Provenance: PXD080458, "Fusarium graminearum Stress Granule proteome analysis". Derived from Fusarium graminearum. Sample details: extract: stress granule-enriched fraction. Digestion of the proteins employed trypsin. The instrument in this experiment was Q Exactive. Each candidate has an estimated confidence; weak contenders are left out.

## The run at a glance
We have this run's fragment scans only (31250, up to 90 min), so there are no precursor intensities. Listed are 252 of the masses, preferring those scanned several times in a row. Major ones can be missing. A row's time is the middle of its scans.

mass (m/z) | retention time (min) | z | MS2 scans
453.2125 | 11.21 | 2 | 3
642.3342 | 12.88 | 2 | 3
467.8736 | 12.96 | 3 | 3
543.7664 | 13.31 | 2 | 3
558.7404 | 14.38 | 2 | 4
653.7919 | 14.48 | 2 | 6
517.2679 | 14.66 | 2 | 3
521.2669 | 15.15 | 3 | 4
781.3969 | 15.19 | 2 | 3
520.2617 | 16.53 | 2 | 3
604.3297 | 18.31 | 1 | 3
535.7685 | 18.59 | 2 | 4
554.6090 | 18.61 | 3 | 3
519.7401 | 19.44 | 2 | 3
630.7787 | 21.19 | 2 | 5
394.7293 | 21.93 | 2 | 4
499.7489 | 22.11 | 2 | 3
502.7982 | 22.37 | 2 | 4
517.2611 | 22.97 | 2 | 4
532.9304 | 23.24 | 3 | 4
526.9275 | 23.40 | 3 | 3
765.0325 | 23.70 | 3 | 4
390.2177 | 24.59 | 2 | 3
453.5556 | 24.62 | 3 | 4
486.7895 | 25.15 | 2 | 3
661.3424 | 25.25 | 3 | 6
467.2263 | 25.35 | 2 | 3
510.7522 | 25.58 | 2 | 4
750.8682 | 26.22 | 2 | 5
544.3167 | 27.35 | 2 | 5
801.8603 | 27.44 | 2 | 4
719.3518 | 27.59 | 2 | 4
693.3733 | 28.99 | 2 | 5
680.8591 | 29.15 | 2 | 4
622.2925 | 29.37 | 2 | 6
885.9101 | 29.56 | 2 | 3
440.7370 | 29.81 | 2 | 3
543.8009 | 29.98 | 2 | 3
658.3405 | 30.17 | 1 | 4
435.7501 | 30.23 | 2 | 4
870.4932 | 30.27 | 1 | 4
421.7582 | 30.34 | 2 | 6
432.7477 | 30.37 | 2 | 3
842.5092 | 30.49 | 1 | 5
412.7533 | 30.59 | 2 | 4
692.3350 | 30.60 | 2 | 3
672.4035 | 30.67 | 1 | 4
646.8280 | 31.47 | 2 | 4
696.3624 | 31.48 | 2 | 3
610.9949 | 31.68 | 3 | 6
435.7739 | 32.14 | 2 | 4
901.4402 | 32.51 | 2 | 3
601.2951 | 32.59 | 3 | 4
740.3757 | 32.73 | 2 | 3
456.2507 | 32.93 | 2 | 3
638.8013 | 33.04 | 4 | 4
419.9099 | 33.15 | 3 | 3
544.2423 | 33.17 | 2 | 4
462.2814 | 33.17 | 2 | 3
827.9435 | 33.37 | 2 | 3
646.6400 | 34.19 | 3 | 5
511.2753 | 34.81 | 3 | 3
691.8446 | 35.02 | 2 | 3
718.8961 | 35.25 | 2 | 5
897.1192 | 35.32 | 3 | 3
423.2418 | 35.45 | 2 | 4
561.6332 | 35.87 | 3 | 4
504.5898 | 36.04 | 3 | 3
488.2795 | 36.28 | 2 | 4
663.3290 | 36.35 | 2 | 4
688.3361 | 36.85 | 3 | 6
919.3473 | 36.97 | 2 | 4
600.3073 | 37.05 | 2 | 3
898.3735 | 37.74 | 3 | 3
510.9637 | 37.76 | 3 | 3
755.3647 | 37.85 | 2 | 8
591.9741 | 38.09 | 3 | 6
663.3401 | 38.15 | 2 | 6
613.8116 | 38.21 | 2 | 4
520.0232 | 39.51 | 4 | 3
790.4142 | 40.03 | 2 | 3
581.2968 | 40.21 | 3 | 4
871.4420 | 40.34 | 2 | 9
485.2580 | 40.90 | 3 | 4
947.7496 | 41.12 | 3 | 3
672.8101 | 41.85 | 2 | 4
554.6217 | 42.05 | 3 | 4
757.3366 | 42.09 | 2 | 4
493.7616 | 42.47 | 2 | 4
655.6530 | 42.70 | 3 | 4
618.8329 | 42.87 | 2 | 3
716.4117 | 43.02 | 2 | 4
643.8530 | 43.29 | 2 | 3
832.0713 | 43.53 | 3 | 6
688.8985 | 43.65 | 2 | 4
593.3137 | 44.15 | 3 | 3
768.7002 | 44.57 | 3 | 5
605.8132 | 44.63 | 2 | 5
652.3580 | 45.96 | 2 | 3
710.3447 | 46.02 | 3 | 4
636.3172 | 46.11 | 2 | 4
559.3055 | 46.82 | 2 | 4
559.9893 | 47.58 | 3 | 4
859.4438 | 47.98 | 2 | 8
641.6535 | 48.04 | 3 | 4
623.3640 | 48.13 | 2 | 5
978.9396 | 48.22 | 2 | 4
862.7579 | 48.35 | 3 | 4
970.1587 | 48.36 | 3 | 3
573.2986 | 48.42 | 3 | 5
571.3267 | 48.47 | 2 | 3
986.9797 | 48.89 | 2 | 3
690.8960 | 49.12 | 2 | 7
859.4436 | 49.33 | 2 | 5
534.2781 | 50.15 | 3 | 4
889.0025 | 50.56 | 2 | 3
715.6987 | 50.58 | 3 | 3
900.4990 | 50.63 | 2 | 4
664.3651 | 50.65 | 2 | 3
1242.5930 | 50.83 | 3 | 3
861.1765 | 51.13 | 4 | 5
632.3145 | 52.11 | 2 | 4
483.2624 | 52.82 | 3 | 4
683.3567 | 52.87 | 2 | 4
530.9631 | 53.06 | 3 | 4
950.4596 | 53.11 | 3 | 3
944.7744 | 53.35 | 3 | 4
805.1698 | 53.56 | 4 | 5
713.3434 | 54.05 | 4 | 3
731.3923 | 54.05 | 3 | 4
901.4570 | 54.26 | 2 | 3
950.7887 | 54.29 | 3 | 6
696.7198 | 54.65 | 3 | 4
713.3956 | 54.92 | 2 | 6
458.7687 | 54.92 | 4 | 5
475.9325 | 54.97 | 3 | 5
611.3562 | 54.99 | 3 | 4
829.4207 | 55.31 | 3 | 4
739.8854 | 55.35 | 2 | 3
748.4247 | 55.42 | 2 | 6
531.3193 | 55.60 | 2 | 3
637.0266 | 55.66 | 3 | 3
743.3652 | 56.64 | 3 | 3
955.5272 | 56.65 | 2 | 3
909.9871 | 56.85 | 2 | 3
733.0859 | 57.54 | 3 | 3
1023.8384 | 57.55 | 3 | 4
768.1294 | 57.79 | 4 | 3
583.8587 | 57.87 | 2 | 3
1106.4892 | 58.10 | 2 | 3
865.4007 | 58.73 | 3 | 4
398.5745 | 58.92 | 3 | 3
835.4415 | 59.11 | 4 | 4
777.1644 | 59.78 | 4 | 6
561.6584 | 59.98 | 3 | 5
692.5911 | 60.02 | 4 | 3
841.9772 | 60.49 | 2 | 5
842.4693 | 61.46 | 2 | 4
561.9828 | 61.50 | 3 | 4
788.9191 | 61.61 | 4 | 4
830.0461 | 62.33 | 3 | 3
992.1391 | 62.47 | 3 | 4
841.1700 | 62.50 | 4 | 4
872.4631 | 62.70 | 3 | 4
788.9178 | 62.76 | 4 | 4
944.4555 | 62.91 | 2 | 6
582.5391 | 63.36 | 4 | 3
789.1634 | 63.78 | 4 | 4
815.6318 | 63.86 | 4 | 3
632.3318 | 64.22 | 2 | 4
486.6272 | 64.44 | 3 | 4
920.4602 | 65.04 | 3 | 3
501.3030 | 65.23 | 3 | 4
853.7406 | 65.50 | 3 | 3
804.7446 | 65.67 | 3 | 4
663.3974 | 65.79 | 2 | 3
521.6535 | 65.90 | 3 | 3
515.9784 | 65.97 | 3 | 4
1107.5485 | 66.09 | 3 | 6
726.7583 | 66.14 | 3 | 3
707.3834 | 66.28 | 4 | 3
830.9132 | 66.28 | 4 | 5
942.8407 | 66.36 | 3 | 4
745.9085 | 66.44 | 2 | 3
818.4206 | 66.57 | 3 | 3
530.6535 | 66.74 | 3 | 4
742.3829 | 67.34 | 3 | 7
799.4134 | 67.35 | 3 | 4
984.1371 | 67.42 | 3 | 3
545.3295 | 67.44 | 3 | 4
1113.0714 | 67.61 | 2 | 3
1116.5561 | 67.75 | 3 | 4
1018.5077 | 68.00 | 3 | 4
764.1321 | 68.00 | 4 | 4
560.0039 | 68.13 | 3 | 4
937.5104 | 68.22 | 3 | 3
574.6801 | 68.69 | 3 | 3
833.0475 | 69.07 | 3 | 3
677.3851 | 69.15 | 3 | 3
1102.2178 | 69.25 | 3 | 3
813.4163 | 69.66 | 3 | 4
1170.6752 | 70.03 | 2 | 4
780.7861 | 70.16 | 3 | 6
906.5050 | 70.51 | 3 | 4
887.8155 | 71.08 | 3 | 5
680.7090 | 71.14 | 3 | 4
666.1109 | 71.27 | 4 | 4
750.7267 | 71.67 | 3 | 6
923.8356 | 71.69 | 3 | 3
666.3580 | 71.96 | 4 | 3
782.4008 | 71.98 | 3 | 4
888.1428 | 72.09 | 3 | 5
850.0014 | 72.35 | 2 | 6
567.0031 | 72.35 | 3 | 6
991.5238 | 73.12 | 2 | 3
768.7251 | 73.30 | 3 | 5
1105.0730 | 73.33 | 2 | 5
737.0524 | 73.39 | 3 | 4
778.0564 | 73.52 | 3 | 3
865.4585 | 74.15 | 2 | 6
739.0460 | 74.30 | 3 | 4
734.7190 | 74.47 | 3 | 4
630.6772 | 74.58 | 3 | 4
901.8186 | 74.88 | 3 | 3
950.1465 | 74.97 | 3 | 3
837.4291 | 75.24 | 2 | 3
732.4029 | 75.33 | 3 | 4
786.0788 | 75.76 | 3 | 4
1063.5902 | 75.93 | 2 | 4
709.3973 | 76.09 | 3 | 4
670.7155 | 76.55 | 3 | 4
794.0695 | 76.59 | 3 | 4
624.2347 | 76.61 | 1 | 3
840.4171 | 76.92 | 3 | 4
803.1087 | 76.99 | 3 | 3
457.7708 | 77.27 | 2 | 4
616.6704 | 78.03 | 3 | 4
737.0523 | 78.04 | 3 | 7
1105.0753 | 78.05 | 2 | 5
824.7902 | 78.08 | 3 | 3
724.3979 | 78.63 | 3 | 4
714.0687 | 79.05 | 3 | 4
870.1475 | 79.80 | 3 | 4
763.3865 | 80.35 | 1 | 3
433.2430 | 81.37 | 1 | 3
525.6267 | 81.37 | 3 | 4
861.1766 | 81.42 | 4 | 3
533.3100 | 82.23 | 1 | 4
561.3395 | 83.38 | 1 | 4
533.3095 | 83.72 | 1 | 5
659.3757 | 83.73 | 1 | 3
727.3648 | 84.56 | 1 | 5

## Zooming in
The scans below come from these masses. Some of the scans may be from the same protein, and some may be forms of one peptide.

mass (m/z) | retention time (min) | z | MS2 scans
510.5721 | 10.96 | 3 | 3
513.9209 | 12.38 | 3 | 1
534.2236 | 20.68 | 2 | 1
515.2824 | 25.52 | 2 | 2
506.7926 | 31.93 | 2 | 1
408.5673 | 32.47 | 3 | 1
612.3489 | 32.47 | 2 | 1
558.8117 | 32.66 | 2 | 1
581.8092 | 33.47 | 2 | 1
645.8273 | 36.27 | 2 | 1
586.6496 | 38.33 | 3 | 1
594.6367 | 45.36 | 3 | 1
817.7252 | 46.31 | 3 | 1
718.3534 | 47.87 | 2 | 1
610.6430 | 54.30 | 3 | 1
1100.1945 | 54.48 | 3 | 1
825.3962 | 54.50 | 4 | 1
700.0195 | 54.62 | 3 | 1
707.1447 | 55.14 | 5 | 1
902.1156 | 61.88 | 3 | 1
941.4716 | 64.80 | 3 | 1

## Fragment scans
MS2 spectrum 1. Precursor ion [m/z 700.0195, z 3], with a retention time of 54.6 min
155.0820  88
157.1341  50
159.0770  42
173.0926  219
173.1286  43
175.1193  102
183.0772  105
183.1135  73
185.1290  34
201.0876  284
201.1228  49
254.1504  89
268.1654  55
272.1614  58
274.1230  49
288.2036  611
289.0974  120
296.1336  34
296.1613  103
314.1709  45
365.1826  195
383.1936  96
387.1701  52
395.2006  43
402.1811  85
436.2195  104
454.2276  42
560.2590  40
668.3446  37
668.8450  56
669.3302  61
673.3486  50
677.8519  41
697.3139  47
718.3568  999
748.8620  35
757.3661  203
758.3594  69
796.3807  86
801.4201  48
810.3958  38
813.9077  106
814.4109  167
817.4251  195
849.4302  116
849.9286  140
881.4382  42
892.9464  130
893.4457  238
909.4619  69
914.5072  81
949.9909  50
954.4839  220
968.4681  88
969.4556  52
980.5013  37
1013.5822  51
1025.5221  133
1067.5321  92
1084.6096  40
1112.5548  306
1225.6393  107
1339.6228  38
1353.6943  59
Peptide call: EALSALC[Carbamidomethyl]QLSAHVPMSDLR, probability 99%
From: Gramillins biosynthetic cluster protein FGSG_00039 (FG00039, I1R9A8, Gibberella zeae)
Peak assignments:
mz,ion
157.13,internal AL-CO
159.08,internal SA
173.09,a2
173.13,internal LS-CO
175.12,y1
183.08,b2-H2O
183.11,internal LS-H2O
185.13,internal AL
201.09,b2
201.12,internal LS
254.15,internal ALS-H2O
272.16,internal ALS
274.12,internal LC[Carbamidomethyl]
288.20,y2
289.10,internal C[Carbamidomethyl]Q
296.13,internal SAH
296.16,b3-H2O
314.17,b3
383.19,b4-H2O
402.18,internal LC[Carbamidomethyl]Q
454.23,b5-H2O
668.34,y12-H2O++
668.85,y12-NH3++
718.36,y6
757.37,y13++
796.38,b15-NH3++
813.91,y14++
814.41,y14++ isotope
817.43,y7
849.43,y15++
849.93,y15++ isotope
892.95,y16++
893.45,y16++ isotope
954.48,y8
1025.52,y9
1112.55,y10
1225.64,y11
1353.69,y12

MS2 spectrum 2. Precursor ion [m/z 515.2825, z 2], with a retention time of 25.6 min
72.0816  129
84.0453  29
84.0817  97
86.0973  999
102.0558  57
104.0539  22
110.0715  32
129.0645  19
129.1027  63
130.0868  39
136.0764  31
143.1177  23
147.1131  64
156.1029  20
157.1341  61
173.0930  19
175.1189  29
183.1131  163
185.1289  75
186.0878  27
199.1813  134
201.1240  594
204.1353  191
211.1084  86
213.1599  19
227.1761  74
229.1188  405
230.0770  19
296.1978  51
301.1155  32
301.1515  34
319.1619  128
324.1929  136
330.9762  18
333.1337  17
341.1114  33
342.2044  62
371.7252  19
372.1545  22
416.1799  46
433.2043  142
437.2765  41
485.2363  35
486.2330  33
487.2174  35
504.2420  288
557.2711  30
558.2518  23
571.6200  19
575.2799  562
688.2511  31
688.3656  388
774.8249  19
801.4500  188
Peptide call: EVILAANDGK, probability 99%
From: Uncharacterized protein (MDCFG202_LOCUS546114, A0A2H3G641, Gibberella zeae)
Peak assignments:
mz,ion
72.08,V immonium
84.05,E-H2O immonium
84.08,K-NH3 immonium
86.10,L/I immonium
102.06,a1
129.10,y1-H2O
130.09,y1-NH3
147.11,y1
157.13,internal LA-CO
185.13,internal LA
186.09,internal AN
199.18,internal IL-CO
201.12,a2
204.14,y2
211.11,b2-H2O
213.16,internal VI
227.18,internal IL
229.12,b2
230.08,internal ND
301.12,internal AND
301.15,y3-H2O
319.16,y3
324.19,b3-H2O
342.20,b3
372.15,internal AAND
416.18,y4-NH3
433.20,y4
437.28,b4-H2O
486.23,y5-H2O
487.22,y5-NH3
504.24,y5
557.27,y6-H2O
558.25,y6-NH3
575.28,y6
688.37,y7
801.45,y8

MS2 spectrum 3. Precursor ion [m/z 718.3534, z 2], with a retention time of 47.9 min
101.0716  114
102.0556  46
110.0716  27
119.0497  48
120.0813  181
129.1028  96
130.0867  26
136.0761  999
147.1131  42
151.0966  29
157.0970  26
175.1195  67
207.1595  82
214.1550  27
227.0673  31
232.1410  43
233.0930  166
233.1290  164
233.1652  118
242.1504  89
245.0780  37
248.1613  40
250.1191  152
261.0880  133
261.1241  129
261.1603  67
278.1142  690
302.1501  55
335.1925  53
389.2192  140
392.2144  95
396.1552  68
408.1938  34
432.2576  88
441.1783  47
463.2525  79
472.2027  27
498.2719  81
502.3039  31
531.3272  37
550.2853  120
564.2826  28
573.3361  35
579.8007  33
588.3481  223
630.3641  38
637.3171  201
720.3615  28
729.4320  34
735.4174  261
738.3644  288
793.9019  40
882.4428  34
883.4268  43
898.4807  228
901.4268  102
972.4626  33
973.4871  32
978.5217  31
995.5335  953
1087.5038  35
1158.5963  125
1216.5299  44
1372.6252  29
Peptide call: YNYPYFGVTVGR, probability 99%
From: Uncharacterized protein (MDCFG202_LOCUS546114, A0A2H3G641, Gibberella zeae)
Peak assignments:
mz,ion
120.08,F immonium
129.10,internal GV-CO
136.08,Y immonium
157.10,internal GV
175.12,y1
232.14,y2
233.13,internal YP-CO
250.12,a2
261.09,b2-NH3
261.12,internal YP
278.11,b2
408.19,internal PYF
432.26,y4
441.18,b3
498.27,y9++
531.33,y5
564.28,internal PYFGV
579.80,y10++
588.35,y6
735.42,y7
898.48,y8
995.53,y9
1158.60,y10

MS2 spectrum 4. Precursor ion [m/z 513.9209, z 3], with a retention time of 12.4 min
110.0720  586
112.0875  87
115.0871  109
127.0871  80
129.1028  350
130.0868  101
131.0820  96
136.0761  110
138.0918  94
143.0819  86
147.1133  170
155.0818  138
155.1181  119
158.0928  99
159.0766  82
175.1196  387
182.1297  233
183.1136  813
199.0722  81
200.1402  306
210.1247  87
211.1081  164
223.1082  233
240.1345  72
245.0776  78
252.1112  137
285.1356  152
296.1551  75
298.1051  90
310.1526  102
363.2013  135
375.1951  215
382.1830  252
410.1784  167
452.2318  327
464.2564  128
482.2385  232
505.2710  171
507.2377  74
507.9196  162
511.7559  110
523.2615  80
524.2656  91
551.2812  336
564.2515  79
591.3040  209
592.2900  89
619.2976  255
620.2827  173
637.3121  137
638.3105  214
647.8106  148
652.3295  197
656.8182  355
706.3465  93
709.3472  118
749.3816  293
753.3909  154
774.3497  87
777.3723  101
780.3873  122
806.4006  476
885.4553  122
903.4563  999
Peptide call: QVGTNHPGPTSTSTR, probability 99%
From: Methyltransferase domain-containing protein (FUG_LOCUS764, A0A2H3G8X4, Gibberella zeae)
Peak assignments:
mz,ion
110.07,H immonium
112.09,R-NH3 immonium
127.09,internal PG-CO
131.08,internal GT-CO
155.08,internal PG
158.09,y1-NH3
159.08,internal GT
175.12,y1
200.14,a2
210.12,b2-H2O
211.11,b2-NH3
252.11,internal NH
310.15,b6-H2O++
363.20,y3
375.20,y7++
410.18,internal GTNH
452.23,y9++
482.24,b5-H2O
507.92,precursor-H2O+++
511.76,y10-H2O++
551.28,y5
619.30,b6-H2O
620.28,b6-NH3
637.31,b6
647.81,y13-H2O++
652.33,y6
656.82,y13++
706.35,y14++
749.38,y7
774.35,b8-NH3
806.40,y8
903.46,y9

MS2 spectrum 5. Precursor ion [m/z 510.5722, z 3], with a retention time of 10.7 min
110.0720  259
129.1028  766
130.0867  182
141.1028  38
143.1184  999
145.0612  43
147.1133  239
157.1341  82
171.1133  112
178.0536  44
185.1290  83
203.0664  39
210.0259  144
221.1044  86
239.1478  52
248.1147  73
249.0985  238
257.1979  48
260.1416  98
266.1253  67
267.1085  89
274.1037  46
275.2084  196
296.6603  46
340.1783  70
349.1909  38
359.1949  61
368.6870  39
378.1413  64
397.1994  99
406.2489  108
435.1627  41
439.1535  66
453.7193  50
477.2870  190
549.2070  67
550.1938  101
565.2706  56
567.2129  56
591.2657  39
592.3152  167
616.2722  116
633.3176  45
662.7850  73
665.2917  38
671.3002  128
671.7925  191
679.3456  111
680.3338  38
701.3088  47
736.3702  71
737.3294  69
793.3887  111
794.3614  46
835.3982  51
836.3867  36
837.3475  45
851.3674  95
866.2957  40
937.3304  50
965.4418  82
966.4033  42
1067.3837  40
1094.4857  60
Peptide call: unidentified

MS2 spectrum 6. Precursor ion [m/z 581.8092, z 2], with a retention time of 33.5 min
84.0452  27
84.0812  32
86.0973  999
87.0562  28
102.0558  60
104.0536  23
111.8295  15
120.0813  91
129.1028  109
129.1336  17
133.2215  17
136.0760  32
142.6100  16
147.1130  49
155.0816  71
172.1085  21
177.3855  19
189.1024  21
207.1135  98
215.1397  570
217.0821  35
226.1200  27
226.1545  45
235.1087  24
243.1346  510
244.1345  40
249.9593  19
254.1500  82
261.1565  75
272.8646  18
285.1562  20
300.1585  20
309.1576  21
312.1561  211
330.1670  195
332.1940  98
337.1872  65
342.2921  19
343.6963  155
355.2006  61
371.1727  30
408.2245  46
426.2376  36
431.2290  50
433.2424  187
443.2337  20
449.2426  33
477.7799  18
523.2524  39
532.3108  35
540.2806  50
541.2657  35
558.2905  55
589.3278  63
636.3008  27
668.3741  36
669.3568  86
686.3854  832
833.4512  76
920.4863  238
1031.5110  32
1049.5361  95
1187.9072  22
Peptide call: IESFPGVTANK, probability 99%
From: Uncharacterized protein (MDCFG202_LOCUS546114, A0A2H3G641, Gibberella zeae)
Peak assignments:
mz,ion
84.05,E-H2O immonium
84.08,K-NH3 immonium
86.10,L/I immonium
87.06,N immonium
102.06,E immonium
120.08,F immonium
129.10,y1-H2O
147.11,y1
155.08,internal PG
207.11,internal SF-CO
215.14,a2
217.08,internal ES
235.11,internal SF
243.13,b2
254.15,internal PGV
261.16,y2
312.16,b3-H2O
330.17,b3
332.19,y3
343.70,y7++
355.20,internal PGVT
408.22,y8-H2O++
426.24,internal PGVTA
433.24,y4
532.31,y5
540.28,internal PGVTAN
589.33,y6
668.37,y7-H2O
669.36,y7-NH3
686.39,y7
833.45,y8
920.49,y9
1031.51,y10-H2O
1049.54,y10

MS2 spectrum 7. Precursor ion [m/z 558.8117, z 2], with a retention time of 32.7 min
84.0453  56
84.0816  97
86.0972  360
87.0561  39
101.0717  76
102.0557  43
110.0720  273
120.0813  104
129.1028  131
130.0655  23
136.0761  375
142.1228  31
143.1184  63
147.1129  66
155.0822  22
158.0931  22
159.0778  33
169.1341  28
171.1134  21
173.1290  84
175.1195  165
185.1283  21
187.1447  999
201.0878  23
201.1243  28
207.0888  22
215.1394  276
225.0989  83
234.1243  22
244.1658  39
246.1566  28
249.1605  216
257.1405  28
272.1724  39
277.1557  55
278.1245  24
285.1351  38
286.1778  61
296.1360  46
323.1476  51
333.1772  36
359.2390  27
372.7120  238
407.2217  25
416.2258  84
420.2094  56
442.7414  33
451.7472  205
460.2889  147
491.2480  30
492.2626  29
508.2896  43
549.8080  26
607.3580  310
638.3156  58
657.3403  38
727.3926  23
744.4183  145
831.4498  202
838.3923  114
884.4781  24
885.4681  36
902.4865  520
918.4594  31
Peptide call: TIASHFTLAR, probability 99%
From: Gramillins biosynthetic cluster protein FGSG_00039 (FG00039, I1R9A8, Gibberella zeae)
Peak assignments:
mz,ion
86.10,L/I immonium
110.07,H immonium
120.08,F immonium
158.09,y1-NH3
159.08,internal AS
175.12,y1
185.13,internal IA
187.14,a2
207.09,internal SH-H2O
215.14,b2
225.10,internal SH
246.16,y2
257.14,internal HF-CO
278.12,internal ASH-H2O
285.14,internal HF
286.18,b3
296.14,internal ASH
359.24,y3
372.71,y6++
407.22,y7-H2O++
416.23,y7++
442.74,y8-H2O++
451.75,y8++
460.29,y4
492.26,b5-H2O
508.29,y9++
549.81,precursor-H2O++
607.36,y5
657.34,b6
727.39,y6-NH3
744.42,y6
831.45,y7
884.48,y8-H2O
885.47,y8-NH3
902.49,y8
Likely also present: YLAEFASGEK, 2+, precursor 557.77. Ions: y1 147.11, b2 277.16, y3 333.18, y4 420.21, y5 491.25, y6 638.32, y8 838.39

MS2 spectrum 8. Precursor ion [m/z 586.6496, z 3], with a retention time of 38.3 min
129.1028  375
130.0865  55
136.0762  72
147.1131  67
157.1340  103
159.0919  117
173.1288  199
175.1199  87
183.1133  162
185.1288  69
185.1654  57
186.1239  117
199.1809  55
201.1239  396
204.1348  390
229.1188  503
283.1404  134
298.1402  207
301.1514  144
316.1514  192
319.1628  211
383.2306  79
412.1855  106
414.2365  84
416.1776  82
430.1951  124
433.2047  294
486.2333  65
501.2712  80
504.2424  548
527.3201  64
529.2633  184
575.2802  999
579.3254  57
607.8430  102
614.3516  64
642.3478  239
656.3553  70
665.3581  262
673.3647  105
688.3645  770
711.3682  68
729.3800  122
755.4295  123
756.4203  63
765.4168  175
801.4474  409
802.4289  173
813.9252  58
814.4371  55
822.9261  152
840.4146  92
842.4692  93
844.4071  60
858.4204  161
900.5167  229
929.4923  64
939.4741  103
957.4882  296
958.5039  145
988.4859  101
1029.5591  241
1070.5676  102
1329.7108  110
Against scan 2, this peptide measures about 728.38 Da heavier. The peaks in common include that scan's y1, y2, y3, y4, y5, y6, y7 and y8. Shifted by that mass: scan 2's b2 to 957.49 (b9 here), b3 to 1070.57 (b10 here).
Peptide call: IDSLN[Deamidated]GKEVILAANDGK, probability 99%
From: Uncharacterized protein (MDCFG202_LOCUS546114, A0A2H3G641, Gibberella zeae)
Peak assignments:
mz,ion
129.10,y1-H2O
130.09,y1-NH3
147.11,y1
157.13,internal LA-CO
185.13,internal LA
186.12,y2-H2O
201.12,a2
204.13,y2
229.12,b2
298.14,b3-H2O
301.15,y3-H2O
316.15,b3
319.16,y3
414.24,internal LN[Deamidated]GK
416.18,y4-NH3
430.20,internal N[Deamidated]GKE
433.20,y4
486.23,y5-H2O
504.24,y5
575.28,y6
579.33,y11++
607.84,y12++
656.36,y13-H2O++
665.36,y13++
688.36,y7
711.37,b7-H2O
729.38,b7
765.42,y15++
801.45,y8
813.93,y16-H2O++
822.93,y16++
840.41,b8-H2O
858.42,b8
900.52,y9
929.49,a9
939.47,b9-H2O
957.49,b9
1029.56,y10
1070.57,b10
1329.71,y13

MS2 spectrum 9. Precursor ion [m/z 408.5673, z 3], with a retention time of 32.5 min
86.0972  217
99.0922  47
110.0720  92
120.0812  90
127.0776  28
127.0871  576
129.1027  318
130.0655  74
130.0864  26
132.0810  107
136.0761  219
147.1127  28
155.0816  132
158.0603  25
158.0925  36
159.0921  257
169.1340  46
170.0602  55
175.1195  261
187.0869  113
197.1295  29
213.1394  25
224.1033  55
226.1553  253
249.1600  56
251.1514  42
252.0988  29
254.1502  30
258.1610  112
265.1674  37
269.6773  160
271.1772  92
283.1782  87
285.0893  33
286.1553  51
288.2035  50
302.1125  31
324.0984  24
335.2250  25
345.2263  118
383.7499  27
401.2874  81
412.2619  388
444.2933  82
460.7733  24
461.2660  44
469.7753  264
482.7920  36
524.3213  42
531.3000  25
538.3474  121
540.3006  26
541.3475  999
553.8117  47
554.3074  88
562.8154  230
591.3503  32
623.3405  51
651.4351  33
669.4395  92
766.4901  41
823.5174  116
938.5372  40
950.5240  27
Peptide call: VWDGPKPVGIR, probability 99%
From: Uncharacterized protein (MDCFG202_LOCUS546114, A0A2H3G641, Gibberella zeae)
Peak assignments:
mz,ion
86.10,L/I immonium
127.09,internal GP-CO
155.08,internal GP
158.09,y1-NH3
159.09,W immonium
169.13,internal PV-CO
175.12,y1
197.13,internal PV
226.16,internal PK
254.15,internal PVG
258.16,a2
271.18,y5++
283.18,internal GPK
286.16,b2
288.20,y2
302.11,internal WD
335.23,y6++
345.23,y3
383.75,y7++
412.26,y8++
444.29,y4
460.77,y9-H2O++
461.27,y9-NH3++
469.78,y9++
524.32,y5-NH3
541.35,y5
553.81,y10-H2O++
554.31,y10-NH3++
562.82,y10++
669.44,y6
766.49,y7
823.52,y8
938.54,y9

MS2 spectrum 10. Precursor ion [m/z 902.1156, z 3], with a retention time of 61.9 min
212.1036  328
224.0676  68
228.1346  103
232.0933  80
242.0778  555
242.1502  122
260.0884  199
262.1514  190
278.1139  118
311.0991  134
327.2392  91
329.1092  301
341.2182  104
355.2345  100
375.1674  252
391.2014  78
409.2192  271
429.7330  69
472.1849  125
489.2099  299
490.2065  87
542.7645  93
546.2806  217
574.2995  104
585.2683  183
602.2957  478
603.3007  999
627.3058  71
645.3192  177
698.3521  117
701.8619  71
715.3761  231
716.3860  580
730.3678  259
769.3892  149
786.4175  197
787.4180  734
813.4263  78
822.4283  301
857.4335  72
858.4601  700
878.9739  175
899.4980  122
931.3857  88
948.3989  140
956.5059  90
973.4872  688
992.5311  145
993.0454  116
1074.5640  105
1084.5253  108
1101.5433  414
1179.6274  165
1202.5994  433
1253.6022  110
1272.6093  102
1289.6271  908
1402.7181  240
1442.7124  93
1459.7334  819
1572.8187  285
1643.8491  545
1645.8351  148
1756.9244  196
Peptide call: DGSSPNYNLIALGLSTQDAALGHFSR, probability 99%
From: Gramillins biosynthetic cluster protein FGSG_00039 (FG00039, I1R9A8, Gibberella zeae)
Peak assignments:
mz,ion
212.10,internal PN
228.13,internal NL
232.09,a3
242.08,b3-H2O
242.15,internal ALG
260.09,b3
262.15,y2
278.11,internal NY
329.11,b4-H2O
341.22,internal NLI
355.23,internal IALG
375.17,internal PNY
391.20,internal YNL
409.22,y3
429.73,y8++
489.21,internal PNYN
542.76,y10-NH3++
546.28,y4
602.30,internal PNYNL
603.30,y5
645.32,y12++
701.86,y13++
715.38,internal PNYNLI
716.39,y6
730.37,y14++
787.42,y7
813.43,y16-H2O++
822.43,y16++
858.46,y8
878.97,y17++
931.39,b9-NH3
948.40,b9
973.49,y9
992.53,y19++
1084.53,y10-NH3
1101.54,y10
1179.63,y22++
1202.60,y11
1272.61,y12-NH3
1289.63,y12
1402.72,y13
1442.71,y14-NH3
1459.73,y14
1572.82,y15
1643.85,y16
1756.92,y17

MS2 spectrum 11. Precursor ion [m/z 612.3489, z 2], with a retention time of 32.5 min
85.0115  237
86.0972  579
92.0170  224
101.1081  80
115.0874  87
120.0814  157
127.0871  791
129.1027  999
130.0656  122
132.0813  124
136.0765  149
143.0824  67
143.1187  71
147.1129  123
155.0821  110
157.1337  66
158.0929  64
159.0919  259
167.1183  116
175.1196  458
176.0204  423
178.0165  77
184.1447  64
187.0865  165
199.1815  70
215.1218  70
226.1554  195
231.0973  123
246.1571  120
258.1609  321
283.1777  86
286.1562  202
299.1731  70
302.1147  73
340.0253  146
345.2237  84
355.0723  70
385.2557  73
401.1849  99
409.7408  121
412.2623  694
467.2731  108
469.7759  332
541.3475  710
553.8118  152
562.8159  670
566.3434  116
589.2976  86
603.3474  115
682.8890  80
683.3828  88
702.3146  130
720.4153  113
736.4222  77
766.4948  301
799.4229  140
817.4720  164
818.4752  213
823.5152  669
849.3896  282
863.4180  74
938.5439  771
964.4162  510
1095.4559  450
Same neutral mass as scan 9, in a different charge state and at about the same time. Recurring here: scan 9's y3, y5, y7, y8, y8++, y9, y9++ and y10++.
Peptide call: VWDGPKPVGIR, probability 99%
From: Uncharacterized protein (MDCFG202_LOCUS546114, A0A2H3G641, Gibberella zeae)
Peak assignments:
mz,ion
86.10,L/I immonium
101.11,K immonium
127.09,internal GP-CO
155.08,internal GP
158.09,y1-NH3
159.09,W immonium
175.12,y1
226.16,internal PK
258.16,a2
283.18,internal GPK
286.16,b2
302.11,internal WD
345.22,y3
401.18,b3
412.26,y8++
469.78,y9++
541.35,y5
553.81,y10-H2O++
562.82,y10++
603.35,precursor-H2O++
766.49,y7
823.52,y8
938.54,y9

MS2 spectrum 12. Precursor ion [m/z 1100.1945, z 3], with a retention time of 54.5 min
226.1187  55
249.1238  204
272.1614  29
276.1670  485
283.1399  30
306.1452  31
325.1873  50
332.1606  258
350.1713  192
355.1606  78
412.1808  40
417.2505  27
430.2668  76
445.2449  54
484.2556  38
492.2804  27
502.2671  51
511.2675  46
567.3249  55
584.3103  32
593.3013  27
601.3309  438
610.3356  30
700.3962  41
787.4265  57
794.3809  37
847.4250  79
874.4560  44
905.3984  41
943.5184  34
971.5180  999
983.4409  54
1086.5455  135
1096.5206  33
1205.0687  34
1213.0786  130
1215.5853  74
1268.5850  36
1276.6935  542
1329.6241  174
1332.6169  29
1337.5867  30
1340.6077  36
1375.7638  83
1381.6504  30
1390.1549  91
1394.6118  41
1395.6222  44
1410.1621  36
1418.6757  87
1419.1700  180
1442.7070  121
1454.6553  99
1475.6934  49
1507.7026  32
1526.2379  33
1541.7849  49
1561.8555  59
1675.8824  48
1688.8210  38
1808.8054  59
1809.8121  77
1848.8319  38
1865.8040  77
Peptide call: TFTLGPQEPNIDHC[Carbamidomethyl]FVLNEDPSSVPLDTR, probability 99%
From: Uncharacterized protein (MDCFG202_LOCUS546114, A0A2H3G641, Gibberella zeae)
Peak assignments:
mz,ion
226.12,internal PQ
249.12,b2
272.16,internal TLG
276.17,y2
283.14,internal GPQ
325.19,internal PNI
332.16,b3-H2O
350.17,b3
355.16,internal PQE
412.18,internal GPQE
445.24,b4-H2O
502.27,b5-H2O
584.31,y5-NH3
601.33,y5
700.40,y6
787.43,y7
874.46,y8
971.52,y9
1086.55,y10
1215.59,y11
1268.59,y22-H2O++
1329.62,y12
1332.62,y23-H2O++
1340.61,b24-H2O++
1381.65,y24-NH3++
1390.15,y24++
1410.16,y25-NH3++
1418.68,y25++
1419.17,y25++ isotope
1442.71,y13
1541.78,y14
Likely also present: ITTPINWVPGEDVIVHPSVK, 2+, precursor 1101.10. Ions: y4 430.27, y5 567.32, y12 1276.69, y13 1375.76, y15 1675.88

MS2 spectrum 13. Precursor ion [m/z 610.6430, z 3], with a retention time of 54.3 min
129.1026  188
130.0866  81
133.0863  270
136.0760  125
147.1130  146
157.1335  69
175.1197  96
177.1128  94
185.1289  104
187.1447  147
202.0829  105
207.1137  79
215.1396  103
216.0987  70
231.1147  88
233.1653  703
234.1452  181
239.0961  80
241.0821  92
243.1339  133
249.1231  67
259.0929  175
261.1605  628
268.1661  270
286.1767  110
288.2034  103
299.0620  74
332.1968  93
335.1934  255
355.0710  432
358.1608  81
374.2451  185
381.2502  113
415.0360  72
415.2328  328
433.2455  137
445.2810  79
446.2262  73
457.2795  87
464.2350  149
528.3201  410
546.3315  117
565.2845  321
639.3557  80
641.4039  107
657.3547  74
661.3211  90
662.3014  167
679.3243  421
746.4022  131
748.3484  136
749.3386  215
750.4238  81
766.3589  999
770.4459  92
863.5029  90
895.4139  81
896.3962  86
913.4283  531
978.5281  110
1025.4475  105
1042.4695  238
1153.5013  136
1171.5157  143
Peptide call: IFIATIEEFSNTETSK, probability 99%
From: Gramillins biosynthetic cluster protein FGSG_00039 (FG00039, I1R9A8, Gibberella zeae)
Peak assignments:
mz,ion
129.10,y1-H2O
130.09,y1-NH3
147.11,y1
157.13,internal IA-CO
185.13,internal IA
187.14,internal TI-CO
202.08,internal SN
215.14,internal TI
216.10,internal NT
233.17,a2
234.15,y2
241.08,internal EE-H2O
243.13,internal IE
259.09,internal EE
261.16,b2
268.17,internal IAT-H2O
286.18,internal IAT
332.20,internal FIA
335.19,y3
374.25,b3
433.25,internal FIAT
445.28,b4
446.23,y4-H2O
464.24,y4
528.32,b5-H2O
546.33,b5
565.28,y5
641.40,b6-H2O
661.32,y6-H2O
662.30,y6-NH3
679.32,y6
748.35,y7-H2O
749.34,y7-NH3
766.36,y7
770.45,b7-H2O
895.41,y8-H2O
896.40,y8-NH3
913.43,y8
1025.45,y9-NH3
1042.47,y9
1153.50,y10-H2O
1171.52,y10

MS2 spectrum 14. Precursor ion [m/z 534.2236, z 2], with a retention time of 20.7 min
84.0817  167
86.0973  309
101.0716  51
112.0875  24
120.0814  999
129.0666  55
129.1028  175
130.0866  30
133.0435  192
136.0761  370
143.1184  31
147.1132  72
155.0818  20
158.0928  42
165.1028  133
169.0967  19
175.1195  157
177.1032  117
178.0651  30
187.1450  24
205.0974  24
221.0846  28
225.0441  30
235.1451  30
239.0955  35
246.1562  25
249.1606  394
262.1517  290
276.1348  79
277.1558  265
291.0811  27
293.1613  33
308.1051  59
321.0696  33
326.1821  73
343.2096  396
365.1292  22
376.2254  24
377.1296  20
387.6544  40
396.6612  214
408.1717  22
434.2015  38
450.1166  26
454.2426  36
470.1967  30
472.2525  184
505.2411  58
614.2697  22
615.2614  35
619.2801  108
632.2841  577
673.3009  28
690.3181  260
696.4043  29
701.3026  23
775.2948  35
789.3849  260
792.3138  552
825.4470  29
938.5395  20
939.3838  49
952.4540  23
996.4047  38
Peptide call: AGFC[Carbamidomethyl]C[Carbamidomethyl]EPAR, probability 99%
From: Uncharacterized protein (MDCFG202_LOCUS546114, A0A2H3G641, Gibberella zeae)
Peak assignments:
mz,ion
101.07,a2
112.09,R-NH3 immonium
120.08,F immonium
129.07,b2
133.04,C(cam) immonium
158.09,y1-NH3
169.10,internal PA
175.12,y1
177.10,internal GF-CO
205.10,internal GF
246.16,y2
276.13,b3
308.11,internal FC[Carbamidomethyl]
321.07,internal C[Carbamidomethyl]C[Carbamidomethyl]
326.18,y3-NH3
343.21,y3
365.13,internal GFC[Carbamidomethyl]
387.65,y6-H2O++
396.66,y6++
454.24,y4-H2O
470.20,y7++
472.25,y4
614.27,y5-H2O
615.26,y5-NH3
632.28,y5
775.29,y6-NH3
792.31,y6
939.38,y7
996.40,y8
Likely also present: LYVANAGDSR, 2+, precursor 533.27. Ions: y2 262.15, b2 277.16, b3 376.23, y4 434.20, y5 505.24, y6 619.28, y7 690.32, y8 789.38, y9 952.45

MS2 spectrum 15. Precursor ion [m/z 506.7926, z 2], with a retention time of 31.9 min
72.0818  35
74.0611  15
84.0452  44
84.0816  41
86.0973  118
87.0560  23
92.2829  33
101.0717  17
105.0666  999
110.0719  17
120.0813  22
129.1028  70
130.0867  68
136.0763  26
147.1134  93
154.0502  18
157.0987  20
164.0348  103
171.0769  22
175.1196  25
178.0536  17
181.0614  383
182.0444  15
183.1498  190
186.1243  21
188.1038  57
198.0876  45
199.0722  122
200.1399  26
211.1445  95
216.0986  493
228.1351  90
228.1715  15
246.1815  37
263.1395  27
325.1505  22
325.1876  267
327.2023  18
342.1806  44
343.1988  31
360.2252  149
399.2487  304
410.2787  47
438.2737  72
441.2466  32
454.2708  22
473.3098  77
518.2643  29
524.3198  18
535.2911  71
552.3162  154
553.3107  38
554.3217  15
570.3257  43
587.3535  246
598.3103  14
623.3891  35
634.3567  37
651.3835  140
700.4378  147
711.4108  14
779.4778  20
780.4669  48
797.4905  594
Peptide call: SQPLNLNVK, probability 99%
From: Uncharacterized protein (MDCFG202_LOCUS546114, A0A2H3G641, Gibberella zeae)
Peak assignments:
mz,ion
72.08,V immonium
84.05,Q-NH3 immonium
84.08,K-NH3 immonium
86.10,L/I immonium
87.06,N immonium
101.07,Q immonium
129.10,y1-H2O
130.09,y1-NH3
147.11,y1
183.15,internal PL-CO
188.10,a2
198.09,b2-H2O
199.07,b2-NH3
200.14,internal LN-CO
211.14,internal PL
216.10,b2
228.14,internal LN
228.17,y2-H2O
246.18,y2
325.19,internal PLN
327.20,internal LNV
342.18,internal NLN
343.20,y3-NH3
360.23,y3
399.25,y7++
438.27,internal PLNL
441.25,internal NLNV
473.31,y4
552.32,internal PLNLN
570.33,y5-NH3
587.35,y5
651.38,internal PLNLNV
700.44,y6
780.47,y7-NH3
797.49,y7

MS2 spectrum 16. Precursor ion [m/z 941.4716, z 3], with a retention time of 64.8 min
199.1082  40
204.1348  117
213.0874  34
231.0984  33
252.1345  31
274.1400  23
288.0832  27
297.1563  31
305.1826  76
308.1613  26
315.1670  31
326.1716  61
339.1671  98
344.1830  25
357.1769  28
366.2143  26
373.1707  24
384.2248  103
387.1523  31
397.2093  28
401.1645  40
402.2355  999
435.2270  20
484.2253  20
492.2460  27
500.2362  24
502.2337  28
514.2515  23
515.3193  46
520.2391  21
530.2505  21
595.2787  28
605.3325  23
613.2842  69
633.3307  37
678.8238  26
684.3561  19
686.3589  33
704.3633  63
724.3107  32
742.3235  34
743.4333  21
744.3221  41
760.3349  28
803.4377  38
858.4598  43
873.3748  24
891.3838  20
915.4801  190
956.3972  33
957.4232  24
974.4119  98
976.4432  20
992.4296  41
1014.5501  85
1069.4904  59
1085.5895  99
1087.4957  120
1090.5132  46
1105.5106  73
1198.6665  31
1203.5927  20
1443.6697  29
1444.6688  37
Peptide call: ETIADTEMTLPTASYLAVGDDLIPTGK, probability 99%
From: Uncharacterized protein (MDCFG202_LOCUS546114, A0A2H3G641, Gibberella zeae)
Peak assignments:
mz,ion
199.11,internal PT
204.13,y2
213.09,b2-H2O
231.10,b2
288.08,internal GDD
305.18,y3
326.17,b3-H2O
344.18,b3
357.18,internal PTAS
384.22,y4-H2O
387.15,internal VGDD
397.21,b4-H2O
402.24,y4
435.23,internal ASYL
515.32,y5
520.24,internal PTASY
530.25,b5
613.28,b6-H2O
633.33,internal PTASYL
742.32,b7-H2O
743.43,y7
760.33,b7
858.46,y8
873.37,b8-H2O
891.38,b8
915.48,y9
974.41,b9-H2O
992.43,b9
1014.55,y10
1085.59,y11
1087.50,b10-H2O
1105.51,b10
1198.67,y12
1443.67,b14-H2O
1444.67,b14-H2O isotope

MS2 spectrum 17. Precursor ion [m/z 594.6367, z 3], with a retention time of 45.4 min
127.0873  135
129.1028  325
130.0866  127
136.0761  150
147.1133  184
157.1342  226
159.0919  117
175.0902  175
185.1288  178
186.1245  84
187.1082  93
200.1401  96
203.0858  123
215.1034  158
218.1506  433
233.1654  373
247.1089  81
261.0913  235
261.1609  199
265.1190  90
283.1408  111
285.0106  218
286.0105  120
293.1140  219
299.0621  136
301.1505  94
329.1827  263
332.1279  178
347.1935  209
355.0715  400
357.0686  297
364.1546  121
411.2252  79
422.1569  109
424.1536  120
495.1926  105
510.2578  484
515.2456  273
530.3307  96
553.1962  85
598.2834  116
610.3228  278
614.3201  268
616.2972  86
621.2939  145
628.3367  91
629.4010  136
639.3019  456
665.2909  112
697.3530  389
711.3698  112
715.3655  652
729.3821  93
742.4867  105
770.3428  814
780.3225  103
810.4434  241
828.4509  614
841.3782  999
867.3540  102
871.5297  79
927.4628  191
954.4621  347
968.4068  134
Peptide call: VDGKDVTILAMEYEAK, probability 99%
From: Uncharacterized protein (MDCFG202_LOCUS546114, A0A2H3G641, Gibberella zeae)
Peak assignments:
mz,ion
129.10,y1-H2O
130.09,y1-NH3
136.08,Y immonium
147.11,y1
157.13,internal LA-CO
175.09,internal AM-CO
185.13,internal LA
186.12,internal GK
187.11,a2
200.14,y2-H2O
203.09,internal AM
215.10,b2
218.15,y2
261.09,internal ME
265.12,internal EY-CO
293.11,internal EY
301.15,internal DGK
329.18,y3-H2O
332.13,internal AME
347.19,y3
364.15,internal YEA
422.16,internal EYE
424.15,internal MEY
495.19,internal AMEY
510.26,y4
515.25,b5
553.20,internal MEYE
614.32,b6
621.29,y5-H2O
639.30,y5
697.35,b7-H2O
715.37,b7
770.34,y6
810.44,b8-H2O
828.45,b8
841.38,y7
954.46,y8
Likely also present: TSEELVEIIR, 2+, precursor 594.83. Ions: y4 530.33, y5 629.40, y6 742.49, y7 871.53

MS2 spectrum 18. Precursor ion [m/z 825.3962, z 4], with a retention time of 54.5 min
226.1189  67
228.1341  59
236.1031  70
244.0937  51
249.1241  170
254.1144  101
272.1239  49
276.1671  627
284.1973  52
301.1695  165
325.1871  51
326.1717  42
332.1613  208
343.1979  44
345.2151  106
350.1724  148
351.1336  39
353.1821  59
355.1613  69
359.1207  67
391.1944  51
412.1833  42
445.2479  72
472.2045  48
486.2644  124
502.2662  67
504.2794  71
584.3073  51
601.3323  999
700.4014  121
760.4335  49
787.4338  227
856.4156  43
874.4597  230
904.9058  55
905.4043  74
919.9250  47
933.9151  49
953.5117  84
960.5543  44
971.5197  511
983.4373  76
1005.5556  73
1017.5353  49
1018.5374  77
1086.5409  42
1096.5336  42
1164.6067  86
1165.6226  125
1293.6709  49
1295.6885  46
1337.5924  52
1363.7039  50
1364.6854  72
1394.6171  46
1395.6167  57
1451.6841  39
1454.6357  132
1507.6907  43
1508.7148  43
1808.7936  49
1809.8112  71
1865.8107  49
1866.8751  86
Same neutral mass as scan 12, at another charge and at about the same time. The peaks in common include that scan's b3, y2, y5, y6, y7, y8, y9 and y10.
Peptide call: TFTLGPQEPNIDHC[Carbamidomethyl]FVLNEDPSSVPLDTR, probability 90%
From: Uncharacterized protein (MDCFG202_LOCUS546114, A0A2H3G641, Gibberella zeae)
Peak assignments:
mz,ion
226.12,internal PQ
228.13,internal NI
244.09,internal NE
249.12,b2
254.11,internal PSS-H2O
272.12,internal PSS
276.17,y2
301.17,y5++
325.19,internal PNI
326.17,internal PLD
332.16,b3-H2O
350.17,b3
355.16,internal PQE
359.12,internal NED
391.19,y3
412.18,internal GPQE
445.25,b4-H2O
472.20,internal LNED
486.26,y9++
502.27,b5-H2O
504.28,y4
584.31,y5-NH3
601.33,y5
700.40,y6
787.43,y7
856.42,b8-H2O
874.46,y8
919.93,b16-H2O++
953.51,y9-H2O
971.52,y9
1086.54,y10

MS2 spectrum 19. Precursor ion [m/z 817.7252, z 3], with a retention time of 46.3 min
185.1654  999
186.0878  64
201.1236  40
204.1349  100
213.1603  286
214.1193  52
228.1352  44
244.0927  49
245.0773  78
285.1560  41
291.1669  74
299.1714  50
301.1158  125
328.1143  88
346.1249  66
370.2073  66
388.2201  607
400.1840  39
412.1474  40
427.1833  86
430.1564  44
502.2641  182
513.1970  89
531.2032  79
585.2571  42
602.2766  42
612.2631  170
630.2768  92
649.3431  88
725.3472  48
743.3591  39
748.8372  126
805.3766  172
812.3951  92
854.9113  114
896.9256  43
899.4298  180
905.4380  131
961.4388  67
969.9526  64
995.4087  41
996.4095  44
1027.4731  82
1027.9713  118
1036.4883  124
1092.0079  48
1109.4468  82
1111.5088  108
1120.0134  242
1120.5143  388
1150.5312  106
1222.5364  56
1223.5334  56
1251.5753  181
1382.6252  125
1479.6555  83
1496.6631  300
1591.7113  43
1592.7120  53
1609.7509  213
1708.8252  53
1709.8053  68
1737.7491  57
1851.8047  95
Peptide call: LVGGADETVINMTNHSYFNPSGK, probability 99%
From: Uncharacterized protein (MDCFG202_LOCUS546114, A0A2H3G641, Gibberella zeae)
Peak assignments:
mz,ion
185.17,a2
186.09,internal GGA
201.12,internal TV
204.13,y2
213.16,b2
214.12,internal VGG
228.14,internal IN
244.09,internal GAD
245.08,internal DE
285.16,internal VGGA
291.17,y3
301.12,internal GGAD
328.11,internal DET-H2O
346.12,internal DET
370.21,y4-H2O
388.22,y4
502.26,y5
725.35,b8-H2O
743.36,b8
748.84,y13++
805.38,y14++
812.40,y7
854.91,y15++
896.93,y16-NH3++
899.43,y8
905.44,y16++
961.44,y17-NH3++
969.95,y17++
1027.47,y18++
1027.97,y18++ isotope
1036.49,y9
1120.01,y21++
1120.51,y21++ isotope
1150.53,y10
1251.58,y11
1382.63,y12
1496.66,y13
1592.71,y14-NH3
1609.75,y14
1708.83,y15

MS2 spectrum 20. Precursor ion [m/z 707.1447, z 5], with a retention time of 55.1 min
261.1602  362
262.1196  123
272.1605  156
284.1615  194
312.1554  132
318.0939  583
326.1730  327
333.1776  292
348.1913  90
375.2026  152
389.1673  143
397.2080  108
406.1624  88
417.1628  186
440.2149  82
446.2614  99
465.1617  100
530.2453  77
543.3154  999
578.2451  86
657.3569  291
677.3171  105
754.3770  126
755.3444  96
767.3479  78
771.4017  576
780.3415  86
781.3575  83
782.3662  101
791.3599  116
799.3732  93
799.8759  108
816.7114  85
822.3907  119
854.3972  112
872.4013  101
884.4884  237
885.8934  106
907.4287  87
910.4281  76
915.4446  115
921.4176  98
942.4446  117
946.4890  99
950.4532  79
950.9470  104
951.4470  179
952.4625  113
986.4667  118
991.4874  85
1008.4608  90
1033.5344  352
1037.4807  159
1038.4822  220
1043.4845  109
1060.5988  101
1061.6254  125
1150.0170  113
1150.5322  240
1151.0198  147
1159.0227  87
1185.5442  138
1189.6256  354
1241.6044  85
Peptide call: LFSDDVLNFPEHHFGLGPHDTNSALNNPLDAK, probability 90%
From: Gramillins biosynthetic cluster protein FGSG_00039 (FG00039, I1R9A8, Gibberella zeae)
Peak assignments:
mz,ion
261.16,b2
272.16,y5++
318.09,internal SDD
326.17,internal PLD
333.18,y3
348.19,b3
375.20,internal LNF
397.21,internal PLDA
417.16,internal SDDV
440.21,internal NPLD
446.26,y4
465.16,internal FSDD
543.32,y5
578.25,b5
657.36,y6
677.32,b6
754.38,y7-NH3
771.40,y7
884.49,y8
952.46,y26+++

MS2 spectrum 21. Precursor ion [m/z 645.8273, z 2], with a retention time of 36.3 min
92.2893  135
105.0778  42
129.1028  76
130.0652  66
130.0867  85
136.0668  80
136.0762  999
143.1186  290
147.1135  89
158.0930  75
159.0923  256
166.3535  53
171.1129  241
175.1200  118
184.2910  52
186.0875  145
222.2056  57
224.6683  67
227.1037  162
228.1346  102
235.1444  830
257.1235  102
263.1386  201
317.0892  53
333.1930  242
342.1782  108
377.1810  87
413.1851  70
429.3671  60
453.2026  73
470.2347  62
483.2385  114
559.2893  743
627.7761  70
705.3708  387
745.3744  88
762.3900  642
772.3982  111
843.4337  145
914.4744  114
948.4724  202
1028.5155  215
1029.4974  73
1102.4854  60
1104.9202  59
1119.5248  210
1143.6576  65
Peptide call: YVNAANVPEWK, probability 99%
From: Uncharacterized protein (MDCFG202_LOCUS546114, A0A2H3G641, Gibberella zeae)
Peak assignments:
mz,ion
129.10,y1-H2O
130.09,y1-NH3
136.08,Y immonium
147.11,y1
158.09,internal NA-CO
159.09,W immonium
186.09,internal NA
227.10,internal PE
235.14,a2
257.12,internal NAA
263.14,b2
333.19,y2
377.18,b3
413.19,internal PEW
559.29,y4
772.40,y6
843.43,y7
914.47,y8
1028.52,y9

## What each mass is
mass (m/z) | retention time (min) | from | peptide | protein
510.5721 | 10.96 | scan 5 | unassigned | -
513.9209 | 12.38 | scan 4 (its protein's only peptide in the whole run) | QVGTNHPGPTSTSTR | Methyltransferase domain-containing protein (A0A2H3G8X4) (rests on one peptide)
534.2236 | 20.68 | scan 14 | AGFC[Carbamidomethyl]C[Carbamidomethyl]EPAR | Uncharacterized protein (A0A2H3G641)
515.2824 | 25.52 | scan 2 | EVILAANDGK | Uncharacterized protein (A0A2H3G641)
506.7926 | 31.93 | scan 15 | SQPLNLNVK | Uncharacterized protein (A0A2H3G641)
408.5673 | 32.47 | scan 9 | VWDGPKPVGIR | Uncharacterized protein (A0A2H3G641)
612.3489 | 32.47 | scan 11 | VWDGPKPVGIR | Uncharacterized protein (A0A2H3G641)
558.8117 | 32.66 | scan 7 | TIASHFTLAR | FG00039
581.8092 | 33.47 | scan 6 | IESFPGVTANK | Uncharacterized protein (A0A2H3G641)
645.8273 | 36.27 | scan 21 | YVNAANVPEWK | Uncharacterized protein (A0A2H3G641)
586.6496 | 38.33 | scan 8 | IDSLN[Deamidated]GKEVILAANDGK | Uncharacterized protein (A0A2H3G641)
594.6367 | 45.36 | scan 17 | VDGKDVTILAMEYEAK | Uncharacterized protein (A0A2H3G641)
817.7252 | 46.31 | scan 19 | LVGGADETVINMTNHSYFNPSGK | Uncharacterized protein (A0A2H3G641)
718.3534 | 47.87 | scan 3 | YNYPYFGVTVGR | Uncharacterized protein (A0A2H3G641)
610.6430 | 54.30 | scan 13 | IFIATIEEFSNTETSK | FG00039
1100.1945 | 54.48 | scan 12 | TFTLGPQEPNIDHC[Carbamidomethyl]FVLNEDPSSVPLDTR | Uncharacterized protein (A0A2H3G641)
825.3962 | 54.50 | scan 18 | TFTLGPQEPNIDHC[Carbamidomethyl]FVLNEDPSSVPLDTR | Uncharacterized protein (A0A2H3G641)
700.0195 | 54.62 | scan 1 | EALSALC[Carbamidomethyl]QLSAHVPMSDLR | FG00039
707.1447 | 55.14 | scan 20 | LFSDDVLNFPEHHFGLGPHDTNSALNNPLDAK | FG00039
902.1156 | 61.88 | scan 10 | DGSSPNYNLIALGLSTQDAALGHFSR | FG00039
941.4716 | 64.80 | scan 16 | ETIADTEMTLPTASYLAVGDDLIPTGK | Uncharacterized protein (A0A2H3G641)

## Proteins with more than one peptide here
- Scans 1, 7, 10, 13 and 20: 5 peptides of Gramillins biosynthetic cluster protein FGSG_00039 (FG00039, I1R9A8, Gibberella zeae). These scans cover residues 11-62, 72-103 and 159-177 of its 333 residues.
- Scans 2, 3, 6, 8, 9, 11, 12, 14, 15, 16, 17, 18, 19 and 21: 12 peptides of Uncharacterized protein (MDCFG202_LOCUS546114, A0A2H3G641, Gibberella zeae). These scans cover residues 38-49, 59-75, 89-99, 143-257 and 299-318 of its 340 residues.